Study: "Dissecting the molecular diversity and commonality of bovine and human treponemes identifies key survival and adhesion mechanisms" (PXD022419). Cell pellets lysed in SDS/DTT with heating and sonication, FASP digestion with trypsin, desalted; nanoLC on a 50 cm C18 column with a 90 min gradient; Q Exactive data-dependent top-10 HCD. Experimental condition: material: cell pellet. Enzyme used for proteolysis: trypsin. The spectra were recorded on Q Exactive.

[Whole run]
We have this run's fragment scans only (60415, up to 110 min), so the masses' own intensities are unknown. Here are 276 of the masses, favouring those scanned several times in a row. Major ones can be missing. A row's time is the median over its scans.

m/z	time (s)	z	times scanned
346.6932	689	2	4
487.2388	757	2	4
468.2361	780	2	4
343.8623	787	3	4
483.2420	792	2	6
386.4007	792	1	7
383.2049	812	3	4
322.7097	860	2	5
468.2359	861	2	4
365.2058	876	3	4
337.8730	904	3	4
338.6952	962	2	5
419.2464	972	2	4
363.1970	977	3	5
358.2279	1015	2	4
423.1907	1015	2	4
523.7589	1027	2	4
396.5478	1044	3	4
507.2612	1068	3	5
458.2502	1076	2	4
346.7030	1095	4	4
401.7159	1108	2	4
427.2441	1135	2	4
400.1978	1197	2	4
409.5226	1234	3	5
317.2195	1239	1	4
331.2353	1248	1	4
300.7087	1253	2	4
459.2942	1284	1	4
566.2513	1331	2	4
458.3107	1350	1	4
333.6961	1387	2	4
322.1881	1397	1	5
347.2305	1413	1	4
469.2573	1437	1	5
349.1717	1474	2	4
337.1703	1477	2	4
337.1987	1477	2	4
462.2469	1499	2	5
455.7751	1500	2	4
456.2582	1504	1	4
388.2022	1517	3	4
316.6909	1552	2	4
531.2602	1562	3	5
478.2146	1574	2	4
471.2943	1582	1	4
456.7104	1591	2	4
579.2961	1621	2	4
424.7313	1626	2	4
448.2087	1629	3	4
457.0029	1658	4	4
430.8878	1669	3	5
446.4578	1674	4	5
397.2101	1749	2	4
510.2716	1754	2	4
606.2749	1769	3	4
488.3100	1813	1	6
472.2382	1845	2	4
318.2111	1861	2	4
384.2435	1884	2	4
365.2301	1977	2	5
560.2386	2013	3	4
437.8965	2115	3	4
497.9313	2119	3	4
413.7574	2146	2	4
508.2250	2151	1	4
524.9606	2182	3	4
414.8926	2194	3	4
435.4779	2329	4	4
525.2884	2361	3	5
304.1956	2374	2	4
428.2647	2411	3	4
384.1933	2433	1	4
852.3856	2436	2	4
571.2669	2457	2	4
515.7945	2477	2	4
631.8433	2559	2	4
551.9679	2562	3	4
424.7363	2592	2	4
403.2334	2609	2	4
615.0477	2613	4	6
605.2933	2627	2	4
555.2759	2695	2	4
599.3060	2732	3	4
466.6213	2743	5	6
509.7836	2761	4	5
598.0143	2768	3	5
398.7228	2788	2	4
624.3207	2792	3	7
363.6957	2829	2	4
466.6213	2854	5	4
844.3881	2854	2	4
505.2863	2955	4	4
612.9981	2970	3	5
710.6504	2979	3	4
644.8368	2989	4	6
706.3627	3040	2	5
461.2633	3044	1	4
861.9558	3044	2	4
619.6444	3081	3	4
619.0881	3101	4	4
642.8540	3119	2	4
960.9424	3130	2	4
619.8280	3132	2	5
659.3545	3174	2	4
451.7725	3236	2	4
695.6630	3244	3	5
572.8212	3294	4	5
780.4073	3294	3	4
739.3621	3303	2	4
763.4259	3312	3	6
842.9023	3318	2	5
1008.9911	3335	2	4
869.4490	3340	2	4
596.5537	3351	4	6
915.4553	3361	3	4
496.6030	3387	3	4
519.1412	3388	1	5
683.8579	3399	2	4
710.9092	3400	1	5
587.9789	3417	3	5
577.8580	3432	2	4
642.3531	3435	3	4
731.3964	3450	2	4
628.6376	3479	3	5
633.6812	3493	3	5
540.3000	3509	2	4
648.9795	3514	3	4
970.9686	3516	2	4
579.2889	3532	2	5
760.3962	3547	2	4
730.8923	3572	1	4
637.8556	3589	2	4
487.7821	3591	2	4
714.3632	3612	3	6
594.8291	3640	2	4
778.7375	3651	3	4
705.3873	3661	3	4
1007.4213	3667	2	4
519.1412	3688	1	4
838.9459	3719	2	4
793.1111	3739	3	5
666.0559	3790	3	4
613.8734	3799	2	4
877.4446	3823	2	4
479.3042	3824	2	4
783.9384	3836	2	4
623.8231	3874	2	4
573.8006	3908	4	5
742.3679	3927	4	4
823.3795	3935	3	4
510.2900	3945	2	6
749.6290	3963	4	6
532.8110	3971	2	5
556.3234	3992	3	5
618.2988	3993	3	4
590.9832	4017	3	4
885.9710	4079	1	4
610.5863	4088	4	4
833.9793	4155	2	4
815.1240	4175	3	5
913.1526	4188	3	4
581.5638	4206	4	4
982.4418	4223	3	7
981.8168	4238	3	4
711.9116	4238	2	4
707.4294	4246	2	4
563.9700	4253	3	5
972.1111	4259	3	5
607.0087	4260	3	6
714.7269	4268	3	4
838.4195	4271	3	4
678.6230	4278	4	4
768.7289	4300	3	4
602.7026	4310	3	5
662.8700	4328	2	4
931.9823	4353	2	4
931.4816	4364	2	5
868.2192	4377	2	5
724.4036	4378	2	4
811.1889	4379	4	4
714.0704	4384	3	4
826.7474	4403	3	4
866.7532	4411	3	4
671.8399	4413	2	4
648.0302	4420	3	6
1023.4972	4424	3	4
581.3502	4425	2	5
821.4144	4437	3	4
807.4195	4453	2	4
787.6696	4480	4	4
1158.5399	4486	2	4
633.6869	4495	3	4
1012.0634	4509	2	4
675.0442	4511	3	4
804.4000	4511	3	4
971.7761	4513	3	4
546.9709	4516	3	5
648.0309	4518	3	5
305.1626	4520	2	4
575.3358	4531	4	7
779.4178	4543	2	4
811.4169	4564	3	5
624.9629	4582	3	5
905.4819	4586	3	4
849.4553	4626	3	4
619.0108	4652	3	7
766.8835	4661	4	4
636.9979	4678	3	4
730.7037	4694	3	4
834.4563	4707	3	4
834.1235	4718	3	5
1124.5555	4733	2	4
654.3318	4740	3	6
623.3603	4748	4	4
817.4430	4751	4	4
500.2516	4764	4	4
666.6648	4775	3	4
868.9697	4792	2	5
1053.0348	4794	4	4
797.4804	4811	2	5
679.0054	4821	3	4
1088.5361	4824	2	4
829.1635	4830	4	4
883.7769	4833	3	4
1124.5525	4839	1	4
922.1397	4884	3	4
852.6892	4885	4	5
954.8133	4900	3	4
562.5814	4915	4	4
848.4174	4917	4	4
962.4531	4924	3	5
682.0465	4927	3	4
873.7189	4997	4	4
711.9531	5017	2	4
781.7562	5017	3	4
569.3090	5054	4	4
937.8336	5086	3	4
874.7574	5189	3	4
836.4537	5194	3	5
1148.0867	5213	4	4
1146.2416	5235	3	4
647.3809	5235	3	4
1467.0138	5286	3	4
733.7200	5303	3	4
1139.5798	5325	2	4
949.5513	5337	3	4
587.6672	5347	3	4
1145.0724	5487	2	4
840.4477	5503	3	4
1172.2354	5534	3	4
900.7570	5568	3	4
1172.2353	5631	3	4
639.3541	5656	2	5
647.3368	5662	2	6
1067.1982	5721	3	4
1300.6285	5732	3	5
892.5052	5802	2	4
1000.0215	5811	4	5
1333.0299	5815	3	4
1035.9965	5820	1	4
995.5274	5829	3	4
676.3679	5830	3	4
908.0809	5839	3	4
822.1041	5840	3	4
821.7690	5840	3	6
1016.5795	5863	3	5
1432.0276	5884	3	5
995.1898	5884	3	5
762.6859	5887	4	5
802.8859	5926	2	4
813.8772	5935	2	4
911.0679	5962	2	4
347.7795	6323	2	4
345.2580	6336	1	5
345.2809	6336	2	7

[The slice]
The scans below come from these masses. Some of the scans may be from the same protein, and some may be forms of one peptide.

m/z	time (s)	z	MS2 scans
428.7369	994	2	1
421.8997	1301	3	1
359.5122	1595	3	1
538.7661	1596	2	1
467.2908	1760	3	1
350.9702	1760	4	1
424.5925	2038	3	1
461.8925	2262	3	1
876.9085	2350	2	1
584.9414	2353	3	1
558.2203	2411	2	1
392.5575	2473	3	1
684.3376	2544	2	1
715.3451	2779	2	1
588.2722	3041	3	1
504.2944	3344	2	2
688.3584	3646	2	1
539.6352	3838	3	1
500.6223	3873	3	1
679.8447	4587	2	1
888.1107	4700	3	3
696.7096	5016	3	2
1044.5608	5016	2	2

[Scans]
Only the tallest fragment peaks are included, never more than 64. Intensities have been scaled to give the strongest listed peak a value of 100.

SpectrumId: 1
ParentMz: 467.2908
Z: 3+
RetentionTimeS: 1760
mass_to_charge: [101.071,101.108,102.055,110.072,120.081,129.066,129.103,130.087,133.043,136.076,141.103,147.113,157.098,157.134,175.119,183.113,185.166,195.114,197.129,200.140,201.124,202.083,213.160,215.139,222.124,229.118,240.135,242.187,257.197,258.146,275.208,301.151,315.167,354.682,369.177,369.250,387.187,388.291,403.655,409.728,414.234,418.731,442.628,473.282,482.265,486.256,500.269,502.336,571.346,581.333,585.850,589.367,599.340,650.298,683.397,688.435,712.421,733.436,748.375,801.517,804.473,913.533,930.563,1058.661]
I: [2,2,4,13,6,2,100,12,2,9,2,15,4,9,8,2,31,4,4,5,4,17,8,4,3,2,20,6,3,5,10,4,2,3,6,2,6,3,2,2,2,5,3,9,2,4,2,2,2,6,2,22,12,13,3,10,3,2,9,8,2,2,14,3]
Assignment: LVEKEIVSNIKK
Confidence: very high
Alternative assignments: -
Fragment matches:
* 147.113 = y1
* 275.208 = y2
* 388.291 = y3
* 502.336 = y4
* 589.367 = y5
* 688.435 = y6
* 801.517 = y7
* 930.563 = y8
* 1058.661 = y9
* 213.160 = b2
* 599.340 = b5
* 712.421 = b6
* 129.103 = y1-H2O
* 130.087 = y1-NH3
* 257.197 = y2-H2O
* 913.533 = y8-NH3
* 581.333 = b5-H2O
* 185.166 = a2
* 571.346 = a5
* 301.151 = int(VSN)
* 315.167 = int(SNI)
* 369.177 = int(EKE-H2O)
* 387.187 = int(EKE)
* 414.234 = int(IVSN)
* 486.256 = int(VEKE)
* 500.269 = int(EKEI)
* 101.108 = immonium K
* 102.055 = immonium E

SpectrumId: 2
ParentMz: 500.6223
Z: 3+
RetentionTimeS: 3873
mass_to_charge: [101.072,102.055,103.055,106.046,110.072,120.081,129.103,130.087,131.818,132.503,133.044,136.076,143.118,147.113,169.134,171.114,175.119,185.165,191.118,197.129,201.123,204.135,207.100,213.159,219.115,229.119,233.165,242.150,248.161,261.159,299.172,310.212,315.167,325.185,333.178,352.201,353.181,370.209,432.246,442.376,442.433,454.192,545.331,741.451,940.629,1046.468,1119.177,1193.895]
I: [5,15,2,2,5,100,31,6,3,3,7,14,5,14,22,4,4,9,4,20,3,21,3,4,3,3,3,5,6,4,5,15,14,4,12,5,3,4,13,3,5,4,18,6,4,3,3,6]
Assignment: LGIQAFEPVLVEGK
Confidence: very high
Alternative assignments: -
Fragment matches:
* 147.113 = y1
* 204.135 = y2
* 333.178 = y3
* 432.246 = y4
* 545.331 = y5
* 741.451 = y7
* 171.114 = b2
* 129.103 = y1-H2O
* 130.087 = y1-NH3
* 315.167 = y3-H2O
* 143.118 = a2
* 169.134 = int(PV-CO)
* 185.165 = int(VL-CO)
* 191.118 = int(AF-CO)
* 197.129 = int(PV)
* 201.123 = int(VE-CO)
* 213.159 = int(VL)
* 219.115 = int(AF)
* 229.119 = int(VE)
* 242.150 = int(IQ)
* 299.172 = int(GIQ)
* 310.212 = int(PVL)
* 370.209 = int(GIQA)
* 101.072 = immonium Q
* 102.055 = immonium E
* 120.081 = immonium F

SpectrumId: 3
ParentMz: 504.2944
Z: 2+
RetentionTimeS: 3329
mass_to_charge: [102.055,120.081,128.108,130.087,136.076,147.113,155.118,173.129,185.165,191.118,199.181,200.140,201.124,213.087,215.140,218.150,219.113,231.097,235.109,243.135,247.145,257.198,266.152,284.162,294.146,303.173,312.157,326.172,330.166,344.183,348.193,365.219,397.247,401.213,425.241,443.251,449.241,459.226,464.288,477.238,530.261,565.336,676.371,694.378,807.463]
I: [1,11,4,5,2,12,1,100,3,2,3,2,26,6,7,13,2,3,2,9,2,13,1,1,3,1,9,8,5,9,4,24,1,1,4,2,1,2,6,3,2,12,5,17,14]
Assignment: SLIETVFAK
Confidence: very high
Alternative assignments: -
Fragment matches:
* 147.113 = y1
* 218.150 = y2
* 365.219 = y3
* 464.288 = y4
* 565.336 = y5
* 694.378 = y6
* 807.463 = y7
* 201.124 = b2
* 443.251 = b4
* 130.087 = y1-NH3
* 200.140 = y2-H2O
* 348.193 = y3-NH3
* 676.371 = y6-H2O
* 425.241 = b4-H2O
* 173.129 = a2
* 191.118 = int(FA-CO)
* 213.087 = int(ET-H2O)
* 215.140 = int(IE-CO)
* 219.113 = int(FA)
* 231.097 = int(ET)
* 243.135 = int(IE)
* 247.145 = int(VF)
* 312.157 = int(ETV-H2O)
* 326.172 = int(IET-H2O)
* 330.166 = int(ETV)
* 344.183 = int(IET)
* 477.238 = int(ETVF)
* 102.055 = immonium E
* 120.081 = immonium F

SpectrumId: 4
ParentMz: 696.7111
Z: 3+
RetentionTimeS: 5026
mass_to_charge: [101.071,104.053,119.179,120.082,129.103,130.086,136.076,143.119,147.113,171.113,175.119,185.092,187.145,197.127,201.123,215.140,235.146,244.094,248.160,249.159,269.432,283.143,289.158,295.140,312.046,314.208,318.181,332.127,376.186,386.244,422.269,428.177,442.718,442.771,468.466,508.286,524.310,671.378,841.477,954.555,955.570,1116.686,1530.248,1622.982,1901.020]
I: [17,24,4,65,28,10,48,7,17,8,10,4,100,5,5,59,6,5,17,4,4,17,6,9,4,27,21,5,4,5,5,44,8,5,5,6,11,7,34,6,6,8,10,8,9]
Assignment: TIVYPSQDMVLGLFYLTK
Confidence: high
Alternative assignments: -
Fragment matches:
* 147.113 = y1
* 248.160 = y2
* 524.310 = y4
* 671.378 = y5
* 841.477 = y7
* 954.555 = y8
* 215.140 = b2
* 314.208 = b3
* 129.103 = y1-H2O
* 130.086 = y1-NH3
* 197.127 = b2-H2O
* 187.145 = a2
* 143.119 = int(LG-CO)
* 171.113 = int(LG)
* 185.092 = int(PS)
* 244.094 = int(QD)
* 318.181 = int(GLF)
* 428.177 = int(PSQD)
* 101.071 = immonium Q
* 104.053 = immonium M
* 120.082 = immonium F
* 136.076 = immonium Y

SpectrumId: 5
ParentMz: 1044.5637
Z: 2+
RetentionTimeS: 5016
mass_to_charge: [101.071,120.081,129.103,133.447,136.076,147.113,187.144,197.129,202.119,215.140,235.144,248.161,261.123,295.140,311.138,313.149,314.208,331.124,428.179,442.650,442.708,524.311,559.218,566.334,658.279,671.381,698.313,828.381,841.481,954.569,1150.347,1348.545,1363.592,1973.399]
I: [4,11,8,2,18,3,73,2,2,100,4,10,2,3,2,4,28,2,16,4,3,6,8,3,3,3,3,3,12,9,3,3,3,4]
The same neutral mass as scan 4, in a different charge state and at about the same time. Recurring here: scan 4's b2, b3, y1, y2, y4, y5, y7 and y8.
Assignment: TIVYPSQDMVLGLFYLTK
Confidence: high
Alternative assignments: -
Fragment matches:
* 147.113 = y1
* 248.161 = y2
* 524.311 = y4
* 671.381 = y5
* 841.481 = y7
* 954.569 = y8
* 215.140 = b2
* 314.208 = b3
* 129.103 = y1-H2O
* 197.129 = b2-H2O
* 187.144 = a2
* 261.123 = int(YP)
* 295.140 = int(PSQ-H2O)
* 311.138 = int(FY)
* 313.149 = int(PSQ)
* 331.124 = int(SQD)
* 428.179 = int(PSQD)
* 559.218 = int(PSQDM)
* 101.071 = immonium Q
* 120.081 = immonium F
* 136.076 = immonium Y

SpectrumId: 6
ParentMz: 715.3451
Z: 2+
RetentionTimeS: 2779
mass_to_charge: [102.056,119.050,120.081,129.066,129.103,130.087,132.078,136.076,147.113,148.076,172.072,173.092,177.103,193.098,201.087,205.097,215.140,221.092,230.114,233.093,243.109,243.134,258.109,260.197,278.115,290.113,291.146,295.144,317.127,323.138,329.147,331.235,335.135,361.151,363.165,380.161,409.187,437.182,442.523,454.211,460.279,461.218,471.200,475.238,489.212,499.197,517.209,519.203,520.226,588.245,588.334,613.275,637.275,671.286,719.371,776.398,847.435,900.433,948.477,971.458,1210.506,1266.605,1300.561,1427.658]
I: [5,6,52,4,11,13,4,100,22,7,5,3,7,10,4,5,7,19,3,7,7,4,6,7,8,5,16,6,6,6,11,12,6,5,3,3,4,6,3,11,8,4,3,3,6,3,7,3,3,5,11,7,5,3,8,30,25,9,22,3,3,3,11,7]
Assignment: YGGGFTAGMGAEAIK
Confidence: very high
Alternative assignments: -
Fragment matches:
* 147.113 = y1
* 260.197 = y2
* 331.235 = y3
* 460.279 = y4
* 588.334 = y6
* 719.371 = y7
* 776.398 = y8
* 847.435 = y9
* 948.477 = y10
* 1266.605 = y14
* 221.092 = b2
* 278.115 = b3
* 335.135 = b4
* 129.103 = y1-H2O
* 130.087 = y1-NH3
* 317.127 = b4-H2O
* 193.098 = a2
* 129.066 = int(AG)
* 172.072 = int(GGG)
* 173.092 = int(TA)
* 177.103 = int(GF-CO)
* 201.087 = int(AE)
* 205.097 = int(GF)
* 230.114 = int(TAG)
* 258.109 = int(GAE)
* 329.147 = int(GAEA)
* 361.151 = int(TAGM)
* 363.165 = int(GGFT)
* 102.056 = immonium E
* 120.081 = immonium F
* 136.076 = immonium Y

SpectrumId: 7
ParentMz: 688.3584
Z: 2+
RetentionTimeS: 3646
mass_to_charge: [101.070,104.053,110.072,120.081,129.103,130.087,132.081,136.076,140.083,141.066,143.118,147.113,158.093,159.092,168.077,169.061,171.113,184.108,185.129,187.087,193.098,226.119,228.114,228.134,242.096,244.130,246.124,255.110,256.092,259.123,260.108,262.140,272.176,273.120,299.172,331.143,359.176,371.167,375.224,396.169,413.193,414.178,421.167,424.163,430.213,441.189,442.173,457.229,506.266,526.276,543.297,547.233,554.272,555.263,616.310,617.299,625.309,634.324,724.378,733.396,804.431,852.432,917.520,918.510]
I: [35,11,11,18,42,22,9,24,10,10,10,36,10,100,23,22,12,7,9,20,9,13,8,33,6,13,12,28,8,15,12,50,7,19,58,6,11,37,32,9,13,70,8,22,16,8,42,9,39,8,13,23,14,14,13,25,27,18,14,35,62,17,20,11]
Assignment: QGSWLAVQMLDK
Confidence: very high
Alternative assignments: -
Fragment matches:
* 147.113 = y1
* 262.140 = y2
* 375.224 = y3
* 506.266 = y4
* 634.324 = y5
* 733.396 = y6
* 804.431 = y7
* 917.520 = y8
* 273.120 = b3
* 129.103 = y1-H2O
* 130.087 = y1-NH3
* 244.130 = y2-H2O
* 616.310 = y5-H2O
* 617.299 = y5-NH3
* 543.297 = y9-H2O^2+
* 168.077 = b2-H2O
* 169.061 = b2-NH3
* 255.110 = b3-H2O
* 256.092 = b3-NH3
* 441.189 = b4-H2O
* 442.173 = b4-NH3
* 554.272 = b5-H2O
* 555.263 = b5-NH3
* 625.309 = b6-H2O
* 724.378 = b7-H2O
* 852.432 = b8-H2O
* 101.070 = a1
* 158.093 = a2
* 143.118 = int(AV-CO)
* 171.113 = int(AV)
* 185.129 = int(LA)
* 228.134 = int(VQ)
* 260.108 = int(QM)
* 299.172 = int(AVQ)
* 331.143 = int(GSW)
* 359.176 = int(VQM)
* 430.213 = int(AVQM)
* 104.053 = immonium M
* 159.092 = immonium W

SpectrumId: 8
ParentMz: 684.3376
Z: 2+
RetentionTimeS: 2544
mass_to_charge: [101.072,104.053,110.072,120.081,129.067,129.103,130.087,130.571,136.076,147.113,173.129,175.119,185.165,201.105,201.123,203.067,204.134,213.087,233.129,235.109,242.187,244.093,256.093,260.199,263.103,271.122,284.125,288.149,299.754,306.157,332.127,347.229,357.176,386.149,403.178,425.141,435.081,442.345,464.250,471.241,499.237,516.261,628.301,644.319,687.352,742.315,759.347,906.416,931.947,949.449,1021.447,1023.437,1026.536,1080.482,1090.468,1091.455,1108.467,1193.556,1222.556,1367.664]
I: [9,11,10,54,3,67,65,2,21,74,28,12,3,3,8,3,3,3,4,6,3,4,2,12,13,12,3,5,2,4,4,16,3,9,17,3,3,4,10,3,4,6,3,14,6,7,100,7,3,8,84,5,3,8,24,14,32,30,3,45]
Assignment: MRDIQDFDSLK
Confidence: low
Alternative assignments: MRDIQDFDSIK (low)
Leucine and isoleucine cannot be told apart here.
Fragment matches under the best match:
* 147.113 = y1
* 260.199 = y2
* 347.229 = y3
* 288.149 = b2
* 403.178 = b3
* 516.261 = b4
* 644.319 = b5
* 759.347 = b6
* 906.416 = b7
* 1021.447 = b8
* 1108.467 = b9
* 129.103 = y1-H2O
* 130.087 = y1-NH3
* 242.187 = y2-H2O
* 271.122 = b2-NH3
* 386.149 = b3-NH3
* 499.237 = b4-NH3
* 742.315 = b6-NH3
* 1090.468 = b9-H2O
* 1091.455 = b9-NH3
* 1080.482 = a9
* 1367.664 = prec
* 173.129 = int(SL-CO)
* 201.123 = int(SL)
* 203.067 = int(DS)
* 235.109 = int(DF-CO)
* 244.093 = int(QD)
* 263.103 = int(DF)
* 357.176 = int(DIQ)
* 101.072 = immonium Q
* 104.053 = immonium M
* 120.081 = immonium F

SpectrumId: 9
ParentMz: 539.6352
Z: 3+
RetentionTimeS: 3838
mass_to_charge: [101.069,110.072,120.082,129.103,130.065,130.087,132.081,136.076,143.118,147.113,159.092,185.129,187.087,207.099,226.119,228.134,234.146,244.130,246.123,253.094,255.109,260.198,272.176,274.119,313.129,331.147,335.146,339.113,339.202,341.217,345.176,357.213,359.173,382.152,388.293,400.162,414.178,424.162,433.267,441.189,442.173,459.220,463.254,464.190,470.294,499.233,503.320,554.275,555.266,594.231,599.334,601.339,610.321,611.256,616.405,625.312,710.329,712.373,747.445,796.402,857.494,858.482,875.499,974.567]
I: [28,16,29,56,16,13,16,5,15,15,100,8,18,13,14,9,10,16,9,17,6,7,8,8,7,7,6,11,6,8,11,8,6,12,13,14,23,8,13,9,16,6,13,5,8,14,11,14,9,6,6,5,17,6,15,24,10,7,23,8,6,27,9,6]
Compared with scan 7, the neutral mass is about 241.18 Da heavier. Recurring here: scan 7's y1. Shifted by that mass: scan 7's y2 to 503.320 (y4 here), y3 to 616.405 (y5 here), y4 to 747.445 (y6 here), y5 to 875.499 (y7 here), y6 to 974.567 (y8 here).
Assignment: QGSWLAVQMLDKLK
Confidence: very high
Alternative assignments: -
Fragment matches:
* 147.113 = y1
* 260.198 = y2
* 388.293 = y3
* 503.320 = y4
* 616.405 = y5
* 747.445 = y6
* 875.499 = y7
* 974.567 = y8
* 129.103 = y1-H2O
* 130.087 = y1-NH3
* 857.494 = y7-H2O
* 858.482 = y7-NH3
* 255.109 = b3-H2O
* 441.189 = b4-H2O
* 442.173 = b4-NH3
* 554.275 = b5-H2O
* 625.312 = b6-H2O
* 101.069 = a1
* 357.213 = int(LDK)
* 359.173 = int(VQM)
* 159.092 = immonium W

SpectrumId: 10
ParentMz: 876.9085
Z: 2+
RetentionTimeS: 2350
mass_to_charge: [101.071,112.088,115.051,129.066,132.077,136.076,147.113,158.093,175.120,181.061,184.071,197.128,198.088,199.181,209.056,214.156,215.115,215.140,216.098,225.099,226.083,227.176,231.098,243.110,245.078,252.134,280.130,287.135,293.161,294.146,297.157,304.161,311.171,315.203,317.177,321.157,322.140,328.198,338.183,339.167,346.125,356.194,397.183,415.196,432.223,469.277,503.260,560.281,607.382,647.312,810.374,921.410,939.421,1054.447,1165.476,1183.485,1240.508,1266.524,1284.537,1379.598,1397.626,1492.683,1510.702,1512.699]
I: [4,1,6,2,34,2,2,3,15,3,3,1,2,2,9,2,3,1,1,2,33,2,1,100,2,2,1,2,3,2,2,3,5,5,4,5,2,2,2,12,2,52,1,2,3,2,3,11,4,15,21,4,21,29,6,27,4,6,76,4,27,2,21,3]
Assignment: NQLLTEDEYSGAQER
Confidence: very high
Alternative assignments: -
Fragment matches:
* 175.120 = y1
* 304.161 = y2
* 432.223 = y3
* 503.260 = y4
* 560.281 = y5
* 647.312 = y6
* 810.374 = y7
* 939.421 = y8
* 1054.447 = y9
* 1183.485 = y10
* 1284.537 = y11
* 1397.626 = y12
* 1510.702 = y13
* 243.110 = b2
* 356.194 = b3
* 469.277 = b4
* 158.093 = y1-NH3
* 287.135 = y2-NH3
* 415.196 = y3-NH3
* 397.183 = y7-NH3^2+
* 921.410 = y8-H2O
* 1165.476 = y10-H2O
* 1266.524 = y11-H2O
* 1379.598 = y12-H2O
* 1492.683 = y13-H2O
* 225.099 = b2-H2O
* 226.083 = b2-NH3
* 338.183 = b3-H2O
* 339.167 = b3-NH3
* 215.115 = a2
* 328.198 = a3
* 129.066 = int(GA)
* 197.128 = int(LT-H2O)
* 198.088 = int(SGA-H2O)
* 199.181 = int(LL-CO)
* 215.140 = int(LT)
* 216.098 = int(SGA)
* 227.176 = int(LL)
* 231.098 = int(TE)
* 245.078 = int(ED)
* 346.125 = int(TED)
* 101.071 = immonium Q
* 112.088 = immonium R-NH3
* 136.076 = immonium Y

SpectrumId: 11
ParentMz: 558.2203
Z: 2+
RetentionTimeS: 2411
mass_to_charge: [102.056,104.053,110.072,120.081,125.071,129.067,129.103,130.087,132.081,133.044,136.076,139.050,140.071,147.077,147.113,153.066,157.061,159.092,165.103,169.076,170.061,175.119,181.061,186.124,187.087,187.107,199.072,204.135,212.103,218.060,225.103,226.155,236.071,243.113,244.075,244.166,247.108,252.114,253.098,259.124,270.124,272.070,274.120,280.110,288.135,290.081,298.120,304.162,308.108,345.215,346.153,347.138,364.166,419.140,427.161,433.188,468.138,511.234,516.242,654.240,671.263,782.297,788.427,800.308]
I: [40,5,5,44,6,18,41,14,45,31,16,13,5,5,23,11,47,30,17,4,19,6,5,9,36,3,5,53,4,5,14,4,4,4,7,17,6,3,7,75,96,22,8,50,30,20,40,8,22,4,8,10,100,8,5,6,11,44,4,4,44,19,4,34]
Assignment: EWEC[Carbamidomethyl]FC[Carbamidomethyl]GK
Confidence: very high
Alternative assignments: -
Fragment matches:
* 147.113 = y1
* 204.135 = y2
* 364.166 = y3
* 511.234 = y4
* 671.263 = y5
* 800.308 = y6
* 129.103 = y1-H2O
* 130.087 = y1-NH3
* 186.124 = y2-H2O
* 187.107 = y2-NH3
* 346.153 = y3-H2O
* 347.138 = y3-NH3
* 654.240 = y5-NH3
* 782.297 = y6-H2O
* 298.120 = b2-H2O
* 427.161 = b3-H2O
* 102.056 = a1
* 288.135 = a2
* 218.060 = int(C[Carbamidomethyl]G)
* 272.070 = int(EC[Carbamidomethyl]-H2O)
* 280.110 = int(C[Carbamidomethyl]F-CO)
* 290.081 = int(EC[Carbamidomethyl])
* 308.108 = int(C[Carbamidomethyl]F)
* 468.138 = int(C[Carbamidomethyl]FC[Carbamidomethyl])
* 120.081 = immonium F
* 133.044 = immonium C(cam)
* 159.092 = immonium W

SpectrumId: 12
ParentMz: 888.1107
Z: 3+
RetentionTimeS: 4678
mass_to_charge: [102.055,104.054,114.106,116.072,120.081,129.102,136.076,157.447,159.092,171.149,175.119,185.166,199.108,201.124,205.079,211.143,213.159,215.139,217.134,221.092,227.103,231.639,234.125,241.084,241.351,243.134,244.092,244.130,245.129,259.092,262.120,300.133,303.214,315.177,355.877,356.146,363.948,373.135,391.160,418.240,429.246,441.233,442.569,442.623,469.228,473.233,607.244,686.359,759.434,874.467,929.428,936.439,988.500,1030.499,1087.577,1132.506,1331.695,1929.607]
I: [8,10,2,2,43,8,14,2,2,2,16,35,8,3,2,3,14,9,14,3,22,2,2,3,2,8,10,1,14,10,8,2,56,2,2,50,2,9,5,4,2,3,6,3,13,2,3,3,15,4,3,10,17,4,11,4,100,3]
Assignment: LVFNEEMPEEIPFVNDLLDDKR
Confidence: high
Alternative assignments: -
Fragment matches:
* 175.119 = y1
* 303.214 = y2
* 418.240 = y3
* 759.434 = y6
* 874.467 = y7
* 988.500 = y8
* 1087.577 = y9
* 1331.695 = y11
* 1030.499 = y17^2+
* 213.159 = b2
* 185.166 = a2
* 199.108 = int(PE-CO)
* 211.143 = int(IP)
* 215.139 = int(EI-CO)
* 217.134 = int(PF-CO)
* 227.103 = int(PE)
* 234.125 = int(FN-CO)
* 241.084 = int(EE-H2O)
* 243.134 = int(EI)
* 244.092 = int(NE)
* 244.130 = int(DK)
* 245.129 = int(PF)
* 259.092 = int(EE)
* 262.120 = int(FN)
* 356.146 = int(PEE)
* 373.135 = int(NEE)
* 391.160 = int(FNE)
* 469.228 = int(PEEI)
* 102.055 = immonium E
* 104.054 = immonium M
* 120.081 = immonium F

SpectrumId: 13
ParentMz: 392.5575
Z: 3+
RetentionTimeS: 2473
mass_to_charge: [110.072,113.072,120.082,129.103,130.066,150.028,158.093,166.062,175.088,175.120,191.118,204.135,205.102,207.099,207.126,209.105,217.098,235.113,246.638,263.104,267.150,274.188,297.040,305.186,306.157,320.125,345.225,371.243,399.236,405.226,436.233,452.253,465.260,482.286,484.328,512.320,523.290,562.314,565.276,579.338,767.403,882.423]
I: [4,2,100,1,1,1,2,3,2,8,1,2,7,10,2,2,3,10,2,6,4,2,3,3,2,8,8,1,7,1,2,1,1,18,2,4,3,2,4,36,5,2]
Assignment: RIELVENFR
Confidence: low
Alternative assignments: RIEIVENFR (low)
Leucine and isoleucine cannot be told apart here.
Fragment matches under the best match:
* 175.120 = y1
* 436.233 = y3
* 565.276 = y4
* 399.236 = b3
* 512.320 = b4
* 158.093 = y1-NH3
* 191.118 = b3-H2O^2+
* 371.243 = a3
* 484.328 = a4
* 120.082 = immonium F
Probably co-isolated: FFDGMPHAVR (3+, m/z 392.86): y2 274.188, y3 345.225, y4 482.286, y5 579.338, y7 767.403

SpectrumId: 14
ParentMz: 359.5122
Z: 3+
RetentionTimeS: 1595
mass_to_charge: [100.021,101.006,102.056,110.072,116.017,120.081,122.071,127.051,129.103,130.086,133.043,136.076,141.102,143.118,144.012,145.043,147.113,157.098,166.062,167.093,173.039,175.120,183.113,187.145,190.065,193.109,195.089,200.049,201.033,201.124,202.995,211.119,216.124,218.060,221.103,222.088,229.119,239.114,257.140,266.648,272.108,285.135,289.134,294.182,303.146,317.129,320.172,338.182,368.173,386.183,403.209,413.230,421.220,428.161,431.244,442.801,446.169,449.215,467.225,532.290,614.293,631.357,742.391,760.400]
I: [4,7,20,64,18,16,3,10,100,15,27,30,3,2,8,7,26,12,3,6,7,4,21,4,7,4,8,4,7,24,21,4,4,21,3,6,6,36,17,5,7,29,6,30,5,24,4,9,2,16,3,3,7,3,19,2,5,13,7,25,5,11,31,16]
Assignment: C[Carbamidomethyl]GVEVTHFK
Confidence: very high
Alternative assignments: -
Fragment matches:
* 147.113 = y1
* 294.182 = y2
* 431.244 = y3
* 216.124 = y3^2+
* 532.290 = y4
* 266.648 = y4^2+
* 631.357 = y5
* 760.400 = y6
* 218.060 = b2
* 317.129 = b3
* 446.169 = b4
* 129.103 = y1-H2O
* 130.086 = y1-NH3
* 413.230 = y3-H2O
* 742.391 = y6-H2O
* 200.049 = b2-H2O
* 428.161 = b4-H2O
* 133.043 = a1
* 190.065 = a2
* 289.134 = a3
* 157.098 = int(GV)
* 183.113 = int(VT-H2O)
* 201.124 = int(VT)
* 211.119 = int(TH-CO)
* 221.103 = int(TH-H2O)
* 229.119 = int(VE)
* 239.114 = int(TH)
* 257.140 = int(HF-CO)
* 285.135 = int(HF)
* 320.172 = int(VTH-H2O)
* 338.182 = int(VTH)
* 368.173 = int(THF-H2O)
* 386.183 = int(THF)
* 467.225 = int(EVTH)
* 102.056 = immonium E
* 110.072 = immonium H
* 120.081 = immonium F

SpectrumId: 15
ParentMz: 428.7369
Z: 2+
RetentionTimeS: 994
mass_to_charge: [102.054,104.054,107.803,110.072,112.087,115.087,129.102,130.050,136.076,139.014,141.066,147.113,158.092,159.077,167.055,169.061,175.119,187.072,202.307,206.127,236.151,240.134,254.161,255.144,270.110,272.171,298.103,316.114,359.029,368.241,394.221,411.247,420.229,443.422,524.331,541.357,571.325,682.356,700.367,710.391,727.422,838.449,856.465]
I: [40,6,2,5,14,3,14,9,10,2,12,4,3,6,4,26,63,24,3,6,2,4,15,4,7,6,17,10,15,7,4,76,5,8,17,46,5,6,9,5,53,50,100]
Assignment: EGELPRR
Confidence: high
Alternative assignments: -
Fragment matches:
* 175.119 = y1
* 541.357 = y4
* 727.422 = y6
* 187.072 = b2
* 316.114 = b3
* 682.356 = b6
* 158.092 = y1-NH3
* 411.247 = y3-NH3
* 524.331 = y4-NH3
* 710.391 = y6-NH3
* 169.061 = b2-H2O
* 298.103 = b3-H2O
* 102.054 = a1
* 159.077 = a2
* 856.465 = prec
* 254.161 = int(PR)
* 112.087 = immonium R-NH3

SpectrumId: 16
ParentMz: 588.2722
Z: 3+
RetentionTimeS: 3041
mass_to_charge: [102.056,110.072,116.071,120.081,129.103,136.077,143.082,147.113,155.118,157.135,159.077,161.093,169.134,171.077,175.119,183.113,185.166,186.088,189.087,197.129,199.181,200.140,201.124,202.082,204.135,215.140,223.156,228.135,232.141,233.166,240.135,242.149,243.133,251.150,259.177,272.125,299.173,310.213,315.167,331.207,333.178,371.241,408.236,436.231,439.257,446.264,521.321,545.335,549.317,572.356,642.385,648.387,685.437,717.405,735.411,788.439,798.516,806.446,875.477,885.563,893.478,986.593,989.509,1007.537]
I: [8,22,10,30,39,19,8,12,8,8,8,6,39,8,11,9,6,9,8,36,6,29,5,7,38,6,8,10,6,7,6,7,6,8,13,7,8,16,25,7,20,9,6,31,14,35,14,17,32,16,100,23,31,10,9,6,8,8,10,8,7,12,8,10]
Assignment: IFGTTKEWEC[Carbamidomethyl]FC[Carbamidomethyl]GK
Confidence: low
Alternative assignments: -
Fragment matches:
* 147.113 = y1
* 204.135 = y2
* 129.103 = y1-H2O
* 233.166 = a2
* 102.056 = immonium E
* 120.081 = immonium F
Probably co-isolated: GQIHIVSASNIPVLEGK (3+, m/z 588.00): b2 186.088, b3 299.173, y3 333.178, b4 436.231, y4 446.264, b5 549.317, y6 642.385, b6 648.387, b7 735.411, b8 806.446, b9 893.478

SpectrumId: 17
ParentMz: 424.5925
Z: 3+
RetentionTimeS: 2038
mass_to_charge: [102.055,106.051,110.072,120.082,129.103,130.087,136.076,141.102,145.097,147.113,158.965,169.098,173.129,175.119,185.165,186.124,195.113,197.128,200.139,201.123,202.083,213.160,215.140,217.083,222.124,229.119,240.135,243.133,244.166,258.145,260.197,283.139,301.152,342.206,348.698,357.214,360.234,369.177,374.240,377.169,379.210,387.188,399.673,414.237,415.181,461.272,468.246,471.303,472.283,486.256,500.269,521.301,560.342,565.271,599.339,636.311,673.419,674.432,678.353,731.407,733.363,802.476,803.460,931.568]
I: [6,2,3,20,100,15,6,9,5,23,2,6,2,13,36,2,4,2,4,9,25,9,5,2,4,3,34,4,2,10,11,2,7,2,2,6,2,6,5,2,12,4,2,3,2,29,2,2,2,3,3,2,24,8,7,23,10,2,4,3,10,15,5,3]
Relative to scan 1, this peptide measures about 128.09 Da lighter. Shared peaks include that scan's b2, b5 and y1. Moved by the same mass: that scan's y3 to 260.197 (y2 here), y4 to 374.240 (y3 here), y5 to 461.272 (y4 here), y6 to 560.342 (y5 here), y7 to 673.419 (y6 here).
Assignment: LVEKEIVSNIK
Confidence: very high
Alternative assignments: -
Fragment matches:
* 147.113 = y1
* 260.197 = y2
* 374.240 = y3
* 461.272 = y4
* 560.342 = y5
* 673.419 = y6
* 802.476 = y7
* 213.160 = b2
* 342.206 = b3
* 599.339 = b5
* 129.103 = y1-H2O
* 130.087 = y1-NH3
* 357.214 = y3-NH3
* 521.301 = y9-H2O^2+
* 185.165 = a2
* 283.139 = int(VSN-H2O)
* 301.152 = int(VSN)
* 369.177 = int(EKE-H2O)
* 387.188 = int(EKE)
* 414.237 = int(IVSN)
* 486.256 = int(VEKE)
* 500.269 = int(EKEI)
* 102.055 = immonium E

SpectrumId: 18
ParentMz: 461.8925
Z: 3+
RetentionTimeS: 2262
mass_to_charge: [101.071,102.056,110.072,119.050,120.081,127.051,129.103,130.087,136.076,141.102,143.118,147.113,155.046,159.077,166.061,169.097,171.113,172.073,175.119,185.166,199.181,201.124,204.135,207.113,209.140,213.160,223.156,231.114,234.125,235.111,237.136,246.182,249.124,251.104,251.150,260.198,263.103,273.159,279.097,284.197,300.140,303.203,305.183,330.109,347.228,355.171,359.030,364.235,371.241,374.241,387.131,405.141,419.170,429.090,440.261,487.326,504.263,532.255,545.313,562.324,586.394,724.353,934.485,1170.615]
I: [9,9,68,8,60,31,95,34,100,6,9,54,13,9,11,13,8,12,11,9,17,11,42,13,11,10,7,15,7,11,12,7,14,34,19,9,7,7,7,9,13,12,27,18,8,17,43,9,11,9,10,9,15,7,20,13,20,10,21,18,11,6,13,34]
Assignment: M[Oxidation]RDIQDFDSLK
Confidence: low
Alternative assignments: M[Oxidation]RDIQDFDSIK (low)
Leucine and isoleucine cannot be told apart here.
Fragment matches under the best match:
* 147.113 = y1
* 260.198 = y2
* 347.228 = y3
* 724.353 = y6
* 419.170 = b3
* 532.255 = b4
* 129.103 = y1-H2O
* 130.087 = y1-NH3
* 355.171 = b3-CH4SO
* 504.263 = a4
* 101.071 = immonium Q
* 120.081 = immonium F

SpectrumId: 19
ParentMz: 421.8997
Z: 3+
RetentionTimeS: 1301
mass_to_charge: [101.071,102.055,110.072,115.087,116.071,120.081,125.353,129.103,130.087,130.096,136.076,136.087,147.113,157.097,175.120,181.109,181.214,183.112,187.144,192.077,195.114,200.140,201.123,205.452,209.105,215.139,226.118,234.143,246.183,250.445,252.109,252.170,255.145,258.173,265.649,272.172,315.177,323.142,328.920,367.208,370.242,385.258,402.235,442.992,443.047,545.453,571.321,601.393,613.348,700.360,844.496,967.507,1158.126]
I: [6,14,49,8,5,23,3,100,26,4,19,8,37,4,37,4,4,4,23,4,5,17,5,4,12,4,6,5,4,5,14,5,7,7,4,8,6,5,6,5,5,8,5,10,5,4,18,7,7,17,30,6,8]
Assignment: AHNLKEGELPR
Confidence: very high
Alternative assignments: -
Fragment matches:
* 175.120 = y1
* 272.172 = y2
* 385.258 = y3
* 571.321 = y5
* 700.360 = y6
* 209.105 = b2
* 323.142 = b3
* 255.145 = y2-NH3
* 181.109 = a2
* 102.055 = immonium E
* 110.072 = immonium H

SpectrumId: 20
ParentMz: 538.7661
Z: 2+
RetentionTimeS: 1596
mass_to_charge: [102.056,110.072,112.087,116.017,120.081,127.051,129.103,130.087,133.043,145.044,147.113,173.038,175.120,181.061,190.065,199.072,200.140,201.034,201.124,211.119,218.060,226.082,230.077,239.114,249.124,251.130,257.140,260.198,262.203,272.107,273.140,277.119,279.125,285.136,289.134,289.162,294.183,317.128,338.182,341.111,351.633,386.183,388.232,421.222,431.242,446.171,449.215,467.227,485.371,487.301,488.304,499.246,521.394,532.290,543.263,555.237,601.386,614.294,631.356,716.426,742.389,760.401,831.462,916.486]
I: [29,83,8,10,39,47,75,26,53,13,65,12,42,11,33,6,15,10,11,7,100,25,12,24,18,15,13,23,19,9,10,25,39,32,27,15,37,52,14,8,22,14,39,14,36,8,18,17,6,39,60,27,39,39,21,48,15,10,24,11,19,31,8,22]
Same neutral mass as scan 14, in a different charge state and at about the same time. The peaks in common include scan 14's b3, b4, y1, y2, y3, y4, y5 and y6.
Assignment: C[Carbamidomethyl]GVEVTHFK
Confidence: very high
Alternative assignments: -
Fragment matches:
* 147.113 = y1
* 294.183 = y2
* 431.242 = y3
* 532.290 = y4
* 631.356 = y5
* 760.401 = y6
* 916.486 = y8
* 218.060 = b2
* 317.128 = b3
* 446.171 = b4
* 129.103 = y1-H2O
* 130.087 = y1-NH3
* 742.389 = y6-H2O
* 133.043 = a1
* 190.065 = a2
* 289.134 = a3
* 201.124 = int(VT)
* 211.119 = int(TH-CO)
* 239.114 = int(TH)
* 257.140 = int(HF-CO)
* 285.136 = int(HF)
* 338.182 = int(VTH)
* 386.183 = int(THF)
* 467.227 = int(EVTH)
* 102.056 = immonium E
* 110.072 = immonium H
* 120.081 = immonium F

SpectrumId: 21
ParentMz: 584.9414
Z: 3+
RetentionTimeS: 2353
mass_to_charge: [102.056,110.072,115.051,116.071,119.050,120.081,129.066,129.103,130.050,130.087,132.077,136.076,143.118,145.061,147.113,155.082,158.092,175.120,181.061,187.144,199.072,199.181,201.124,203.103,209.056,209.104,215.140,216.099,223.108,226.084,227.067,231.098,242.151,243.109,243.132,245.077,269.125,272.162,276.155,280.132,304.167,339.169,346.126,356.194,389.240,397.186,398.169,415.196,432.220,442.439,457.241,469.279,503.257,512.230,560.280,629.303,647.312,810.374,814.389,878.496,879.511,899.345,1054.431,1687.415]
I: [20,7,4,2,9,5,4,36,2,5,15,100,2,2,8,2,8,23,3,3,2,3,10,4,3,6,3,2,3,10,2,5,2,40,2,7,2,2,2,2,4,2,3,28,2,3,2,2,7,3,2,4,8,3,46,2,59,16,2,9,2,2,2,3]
Same neutral mass as scan 10, in a different charge state and at about the same time. Recurring here: that scan's b4, y1, y2, y3, y4, y5, y6 and y7.
Assignment: NQLLTEDEYSGAQER
Confidence: very high
Alternative assignments: -
Fragment matches:
* 175.120 = y1
* 304.167 = y2
* 432.220 = y3
* 503.257 = y4
* 560.280 = y5
* 647.312 = y6
* 810.374 = y7
* 243.109 = b2
* 356.194 = b3
* 469.279 = b4
* 814.389 = b7
* 158.092 = y1-NH3
* 415.196 = y3-NH3
* 629.303 = y6-H2O
* 226.084 = b2-NH3
* 339.169 = b3-NH3
* 129.066 = int(GA)
* 145.061 = int(SG)
* 187.144 = int(LT-CO)
* 203.103 = int(TE-CO)
* 215.140 = int(LT)
* 216.099 = int(SGA)
* 227.067 = int(ED-H2O)
* 231.098 = int(TE)
* 242.151 = int(QL)
* 245.077 = int(ED)
* 346.126 = int(TED)
* 102.056 = immonium E
* 136.076 = immonium Y

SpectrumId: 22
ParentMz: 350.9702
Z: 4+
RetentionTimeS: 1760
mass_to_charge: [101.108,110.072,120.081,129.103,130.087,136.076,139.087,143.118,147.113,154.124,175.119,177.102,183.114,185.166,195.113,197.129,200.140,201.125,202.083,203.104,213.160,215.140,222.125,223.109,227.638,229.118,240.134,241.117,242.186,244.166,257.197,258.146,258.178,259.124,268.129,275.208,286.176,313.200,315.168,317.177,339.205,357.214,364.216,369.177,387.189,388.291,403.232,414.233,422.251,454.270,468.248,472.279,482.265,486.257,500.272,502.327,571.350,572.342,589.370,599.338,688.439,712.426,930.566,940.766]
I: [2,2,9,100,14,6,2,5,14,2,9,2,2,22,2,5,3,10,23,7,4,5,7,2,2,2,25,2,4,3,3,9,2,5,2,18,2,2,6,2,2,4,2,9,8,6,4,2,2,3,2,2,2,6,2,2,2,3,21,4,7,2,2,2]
Assignment: LVEKEIVSNIKK as its M+1 isotope
Confidence: very high
Alternative assignments: -
Fragment matches:
* 147.113 = y1
* 275.208 = y2
* 388.291 = y3
* 502.327 = y4
* 589.370 = y5
* 197.129 = y5^3+
* 688.439 = y6
* 930.566 = y8
* 213.160 = b2
* 599.338 = b5
* 712.426 = b6
* 129.103 = y1-H2O
* 130.087 = y1-NH3
* 257.197 = y2-H2O
* 258.178 = y2-NH3
* 571.350 = y5-H2O
* 572.342 = y5-NH3
* 185.166 = a2
* 315.168 = int(SNI)
* 339.205 = int(VEK-H2O)
* 357.214 = int(VEK)
* 369.177 = int(EKE-H2O)
* 387.189 = int(EKE)
* 414.233 = int(IVSN)
* 486.257 = int(VEKE)
* 500.272 = int(EKEI)
* 101.108 = immonium K

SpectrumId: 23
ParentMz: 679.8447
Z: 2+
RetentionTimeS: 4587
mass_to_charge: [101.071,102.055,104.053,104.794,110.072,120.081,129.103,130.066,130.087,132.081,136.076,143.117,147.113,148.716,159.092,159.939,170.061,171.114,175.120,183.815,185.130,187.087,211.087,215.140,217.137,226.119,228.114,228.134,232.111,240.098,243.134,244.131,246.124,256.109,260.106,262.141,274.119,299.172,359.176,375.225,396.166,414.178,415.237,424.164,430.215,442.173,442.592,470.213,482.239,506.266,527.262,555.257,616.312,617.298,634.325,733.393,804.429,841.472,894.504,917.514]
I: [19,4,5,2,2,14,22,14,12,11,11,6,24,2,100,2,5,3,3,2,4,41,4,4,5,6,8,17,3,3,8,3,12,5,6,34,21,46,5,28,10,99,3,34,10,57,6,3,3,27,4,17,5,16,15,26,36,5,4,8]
Relative to scan 7, the neutral mass is about 17.03 Da lighter. Recurring here: scan 7's y1, y2, y3, y4, y5, y6, y7 and y8.
Assignment: [Gln->pyro-Glu]-QGSWLAVQMLDK
Confidence: very high
Alternative assignments: -
Fragment matches:
* 147.113 = y1
* 262.141 = y2
* 375.225 = y3
* 506.266 = y4
* 634.325 = y5
* 733.393 = y6
* 804.429 = y7
* 917.514 = y8
* 442.173 = b4
* 555.257 = b5
* 129.103 = y1-H2O
* 130.087 = y1-NH3
* 244.131 = y2-H2O
* 616.312 = y5-H2O
* 617.298 = y5-NH3
* 424.164 = b4-H2O
* 414.178 = a4
* 527.262 = a5
* 143.117 = int(AV-CO)
* 171.114 = int(AV)
* 185.130 = int(LA)
* 228.134 = int(VQ)
* 232.111 = int(QM-CO)
* 246.124 = int(SW-CO)
* 256.109 = int(SW-H2O)
* 260.106 = int(QM)
* 274.119 = int(SW)
* 299.172 = int(AVQ)
* 359.176 = int(VQM)
* 430.215 = int(AVQM)
* 101.071 = immonium Q
* 104.053 = immonium M
* 159.092 = immonium W

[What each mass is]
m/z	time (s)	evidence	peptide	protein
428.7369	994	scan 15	EGELPRR	rpoC
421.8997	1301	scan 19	AHNLKEGELPR	rpoC
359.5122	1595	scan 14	C[Carbamidomethyl]GVEVTHFK	rpoC
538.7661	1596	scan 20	C[Carbamidomethyl]GVEVTHFK	rpoC
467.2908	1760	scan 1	LVEKEIVSNIKK	rpoC
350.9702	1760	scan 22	LVEKEIVSNIKK as its M+1 isotope	rpoC
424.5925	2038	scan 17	LVEKEIVSNIK	rpoC
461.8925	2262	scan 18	M[Oxidation]RDIQDFDSLK (I or L uncertain)	rpoC
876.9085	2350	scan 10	NQLLTEDEYSGAQER	rpoC
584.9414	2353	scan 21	NQLLTEDEYSGAQER	rpoC
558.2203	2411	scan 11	EWEC[Carbamidomethyl]FC[Carbamidomethyl]GK	rpoC
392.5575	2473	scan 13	RIELVENFR (I or L uncertain)	rpoC
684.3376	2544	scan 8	MRDIQDFDSLK (I or L uncertain)	rpoC
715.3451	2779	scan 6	YGGGFTAGMGAEAIK	rpoC
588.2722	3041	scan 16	IFGTTKEWEC[Carbamidomethyl]FC[Carbamidomethyl]GK (uncertain)	rpoC, if the peptide is right
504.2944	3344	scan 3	SLIETVFAK	rpoC
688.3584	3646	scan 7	QGSWLAVQMLDK	rpoC
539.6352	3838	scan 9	QGSWLAVQMLDKLK	rpoC
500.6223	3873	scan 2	LGIQAFEPVLVEGK	rpoC
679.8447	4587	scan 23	[Gln->pyro-Glu]-QGSWLAVQMLDK	rpoC
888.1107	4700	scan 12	LVFNEEMPEEIPFVNDLLDDKR	rpoC
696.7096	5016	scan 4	TIVYPSQDMVLGLFYLTK	rpoC
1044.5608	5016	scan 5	TIVYPSQDMVLGLFYLTK	rpoC

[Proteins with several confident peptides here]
- Scans 1, 2, 3, 4, 5, 6, 7, 8, 9, 10, 11, 12, 13, 14, 15, 17, 18, 19, 20, 21, 22 and 23: 16 peptides of DNA-directed RNA polymerase subunit beta' (rpoC, A0AAE6M8H3, Treponema phagedenis). These scans cover residues 1-11, 57-64, 78-86, 147-176, 209-217, 374-385, 421-434, 487-516, 557-578 and 581-603 of its 1430 residues. Scan 16 may belong here too.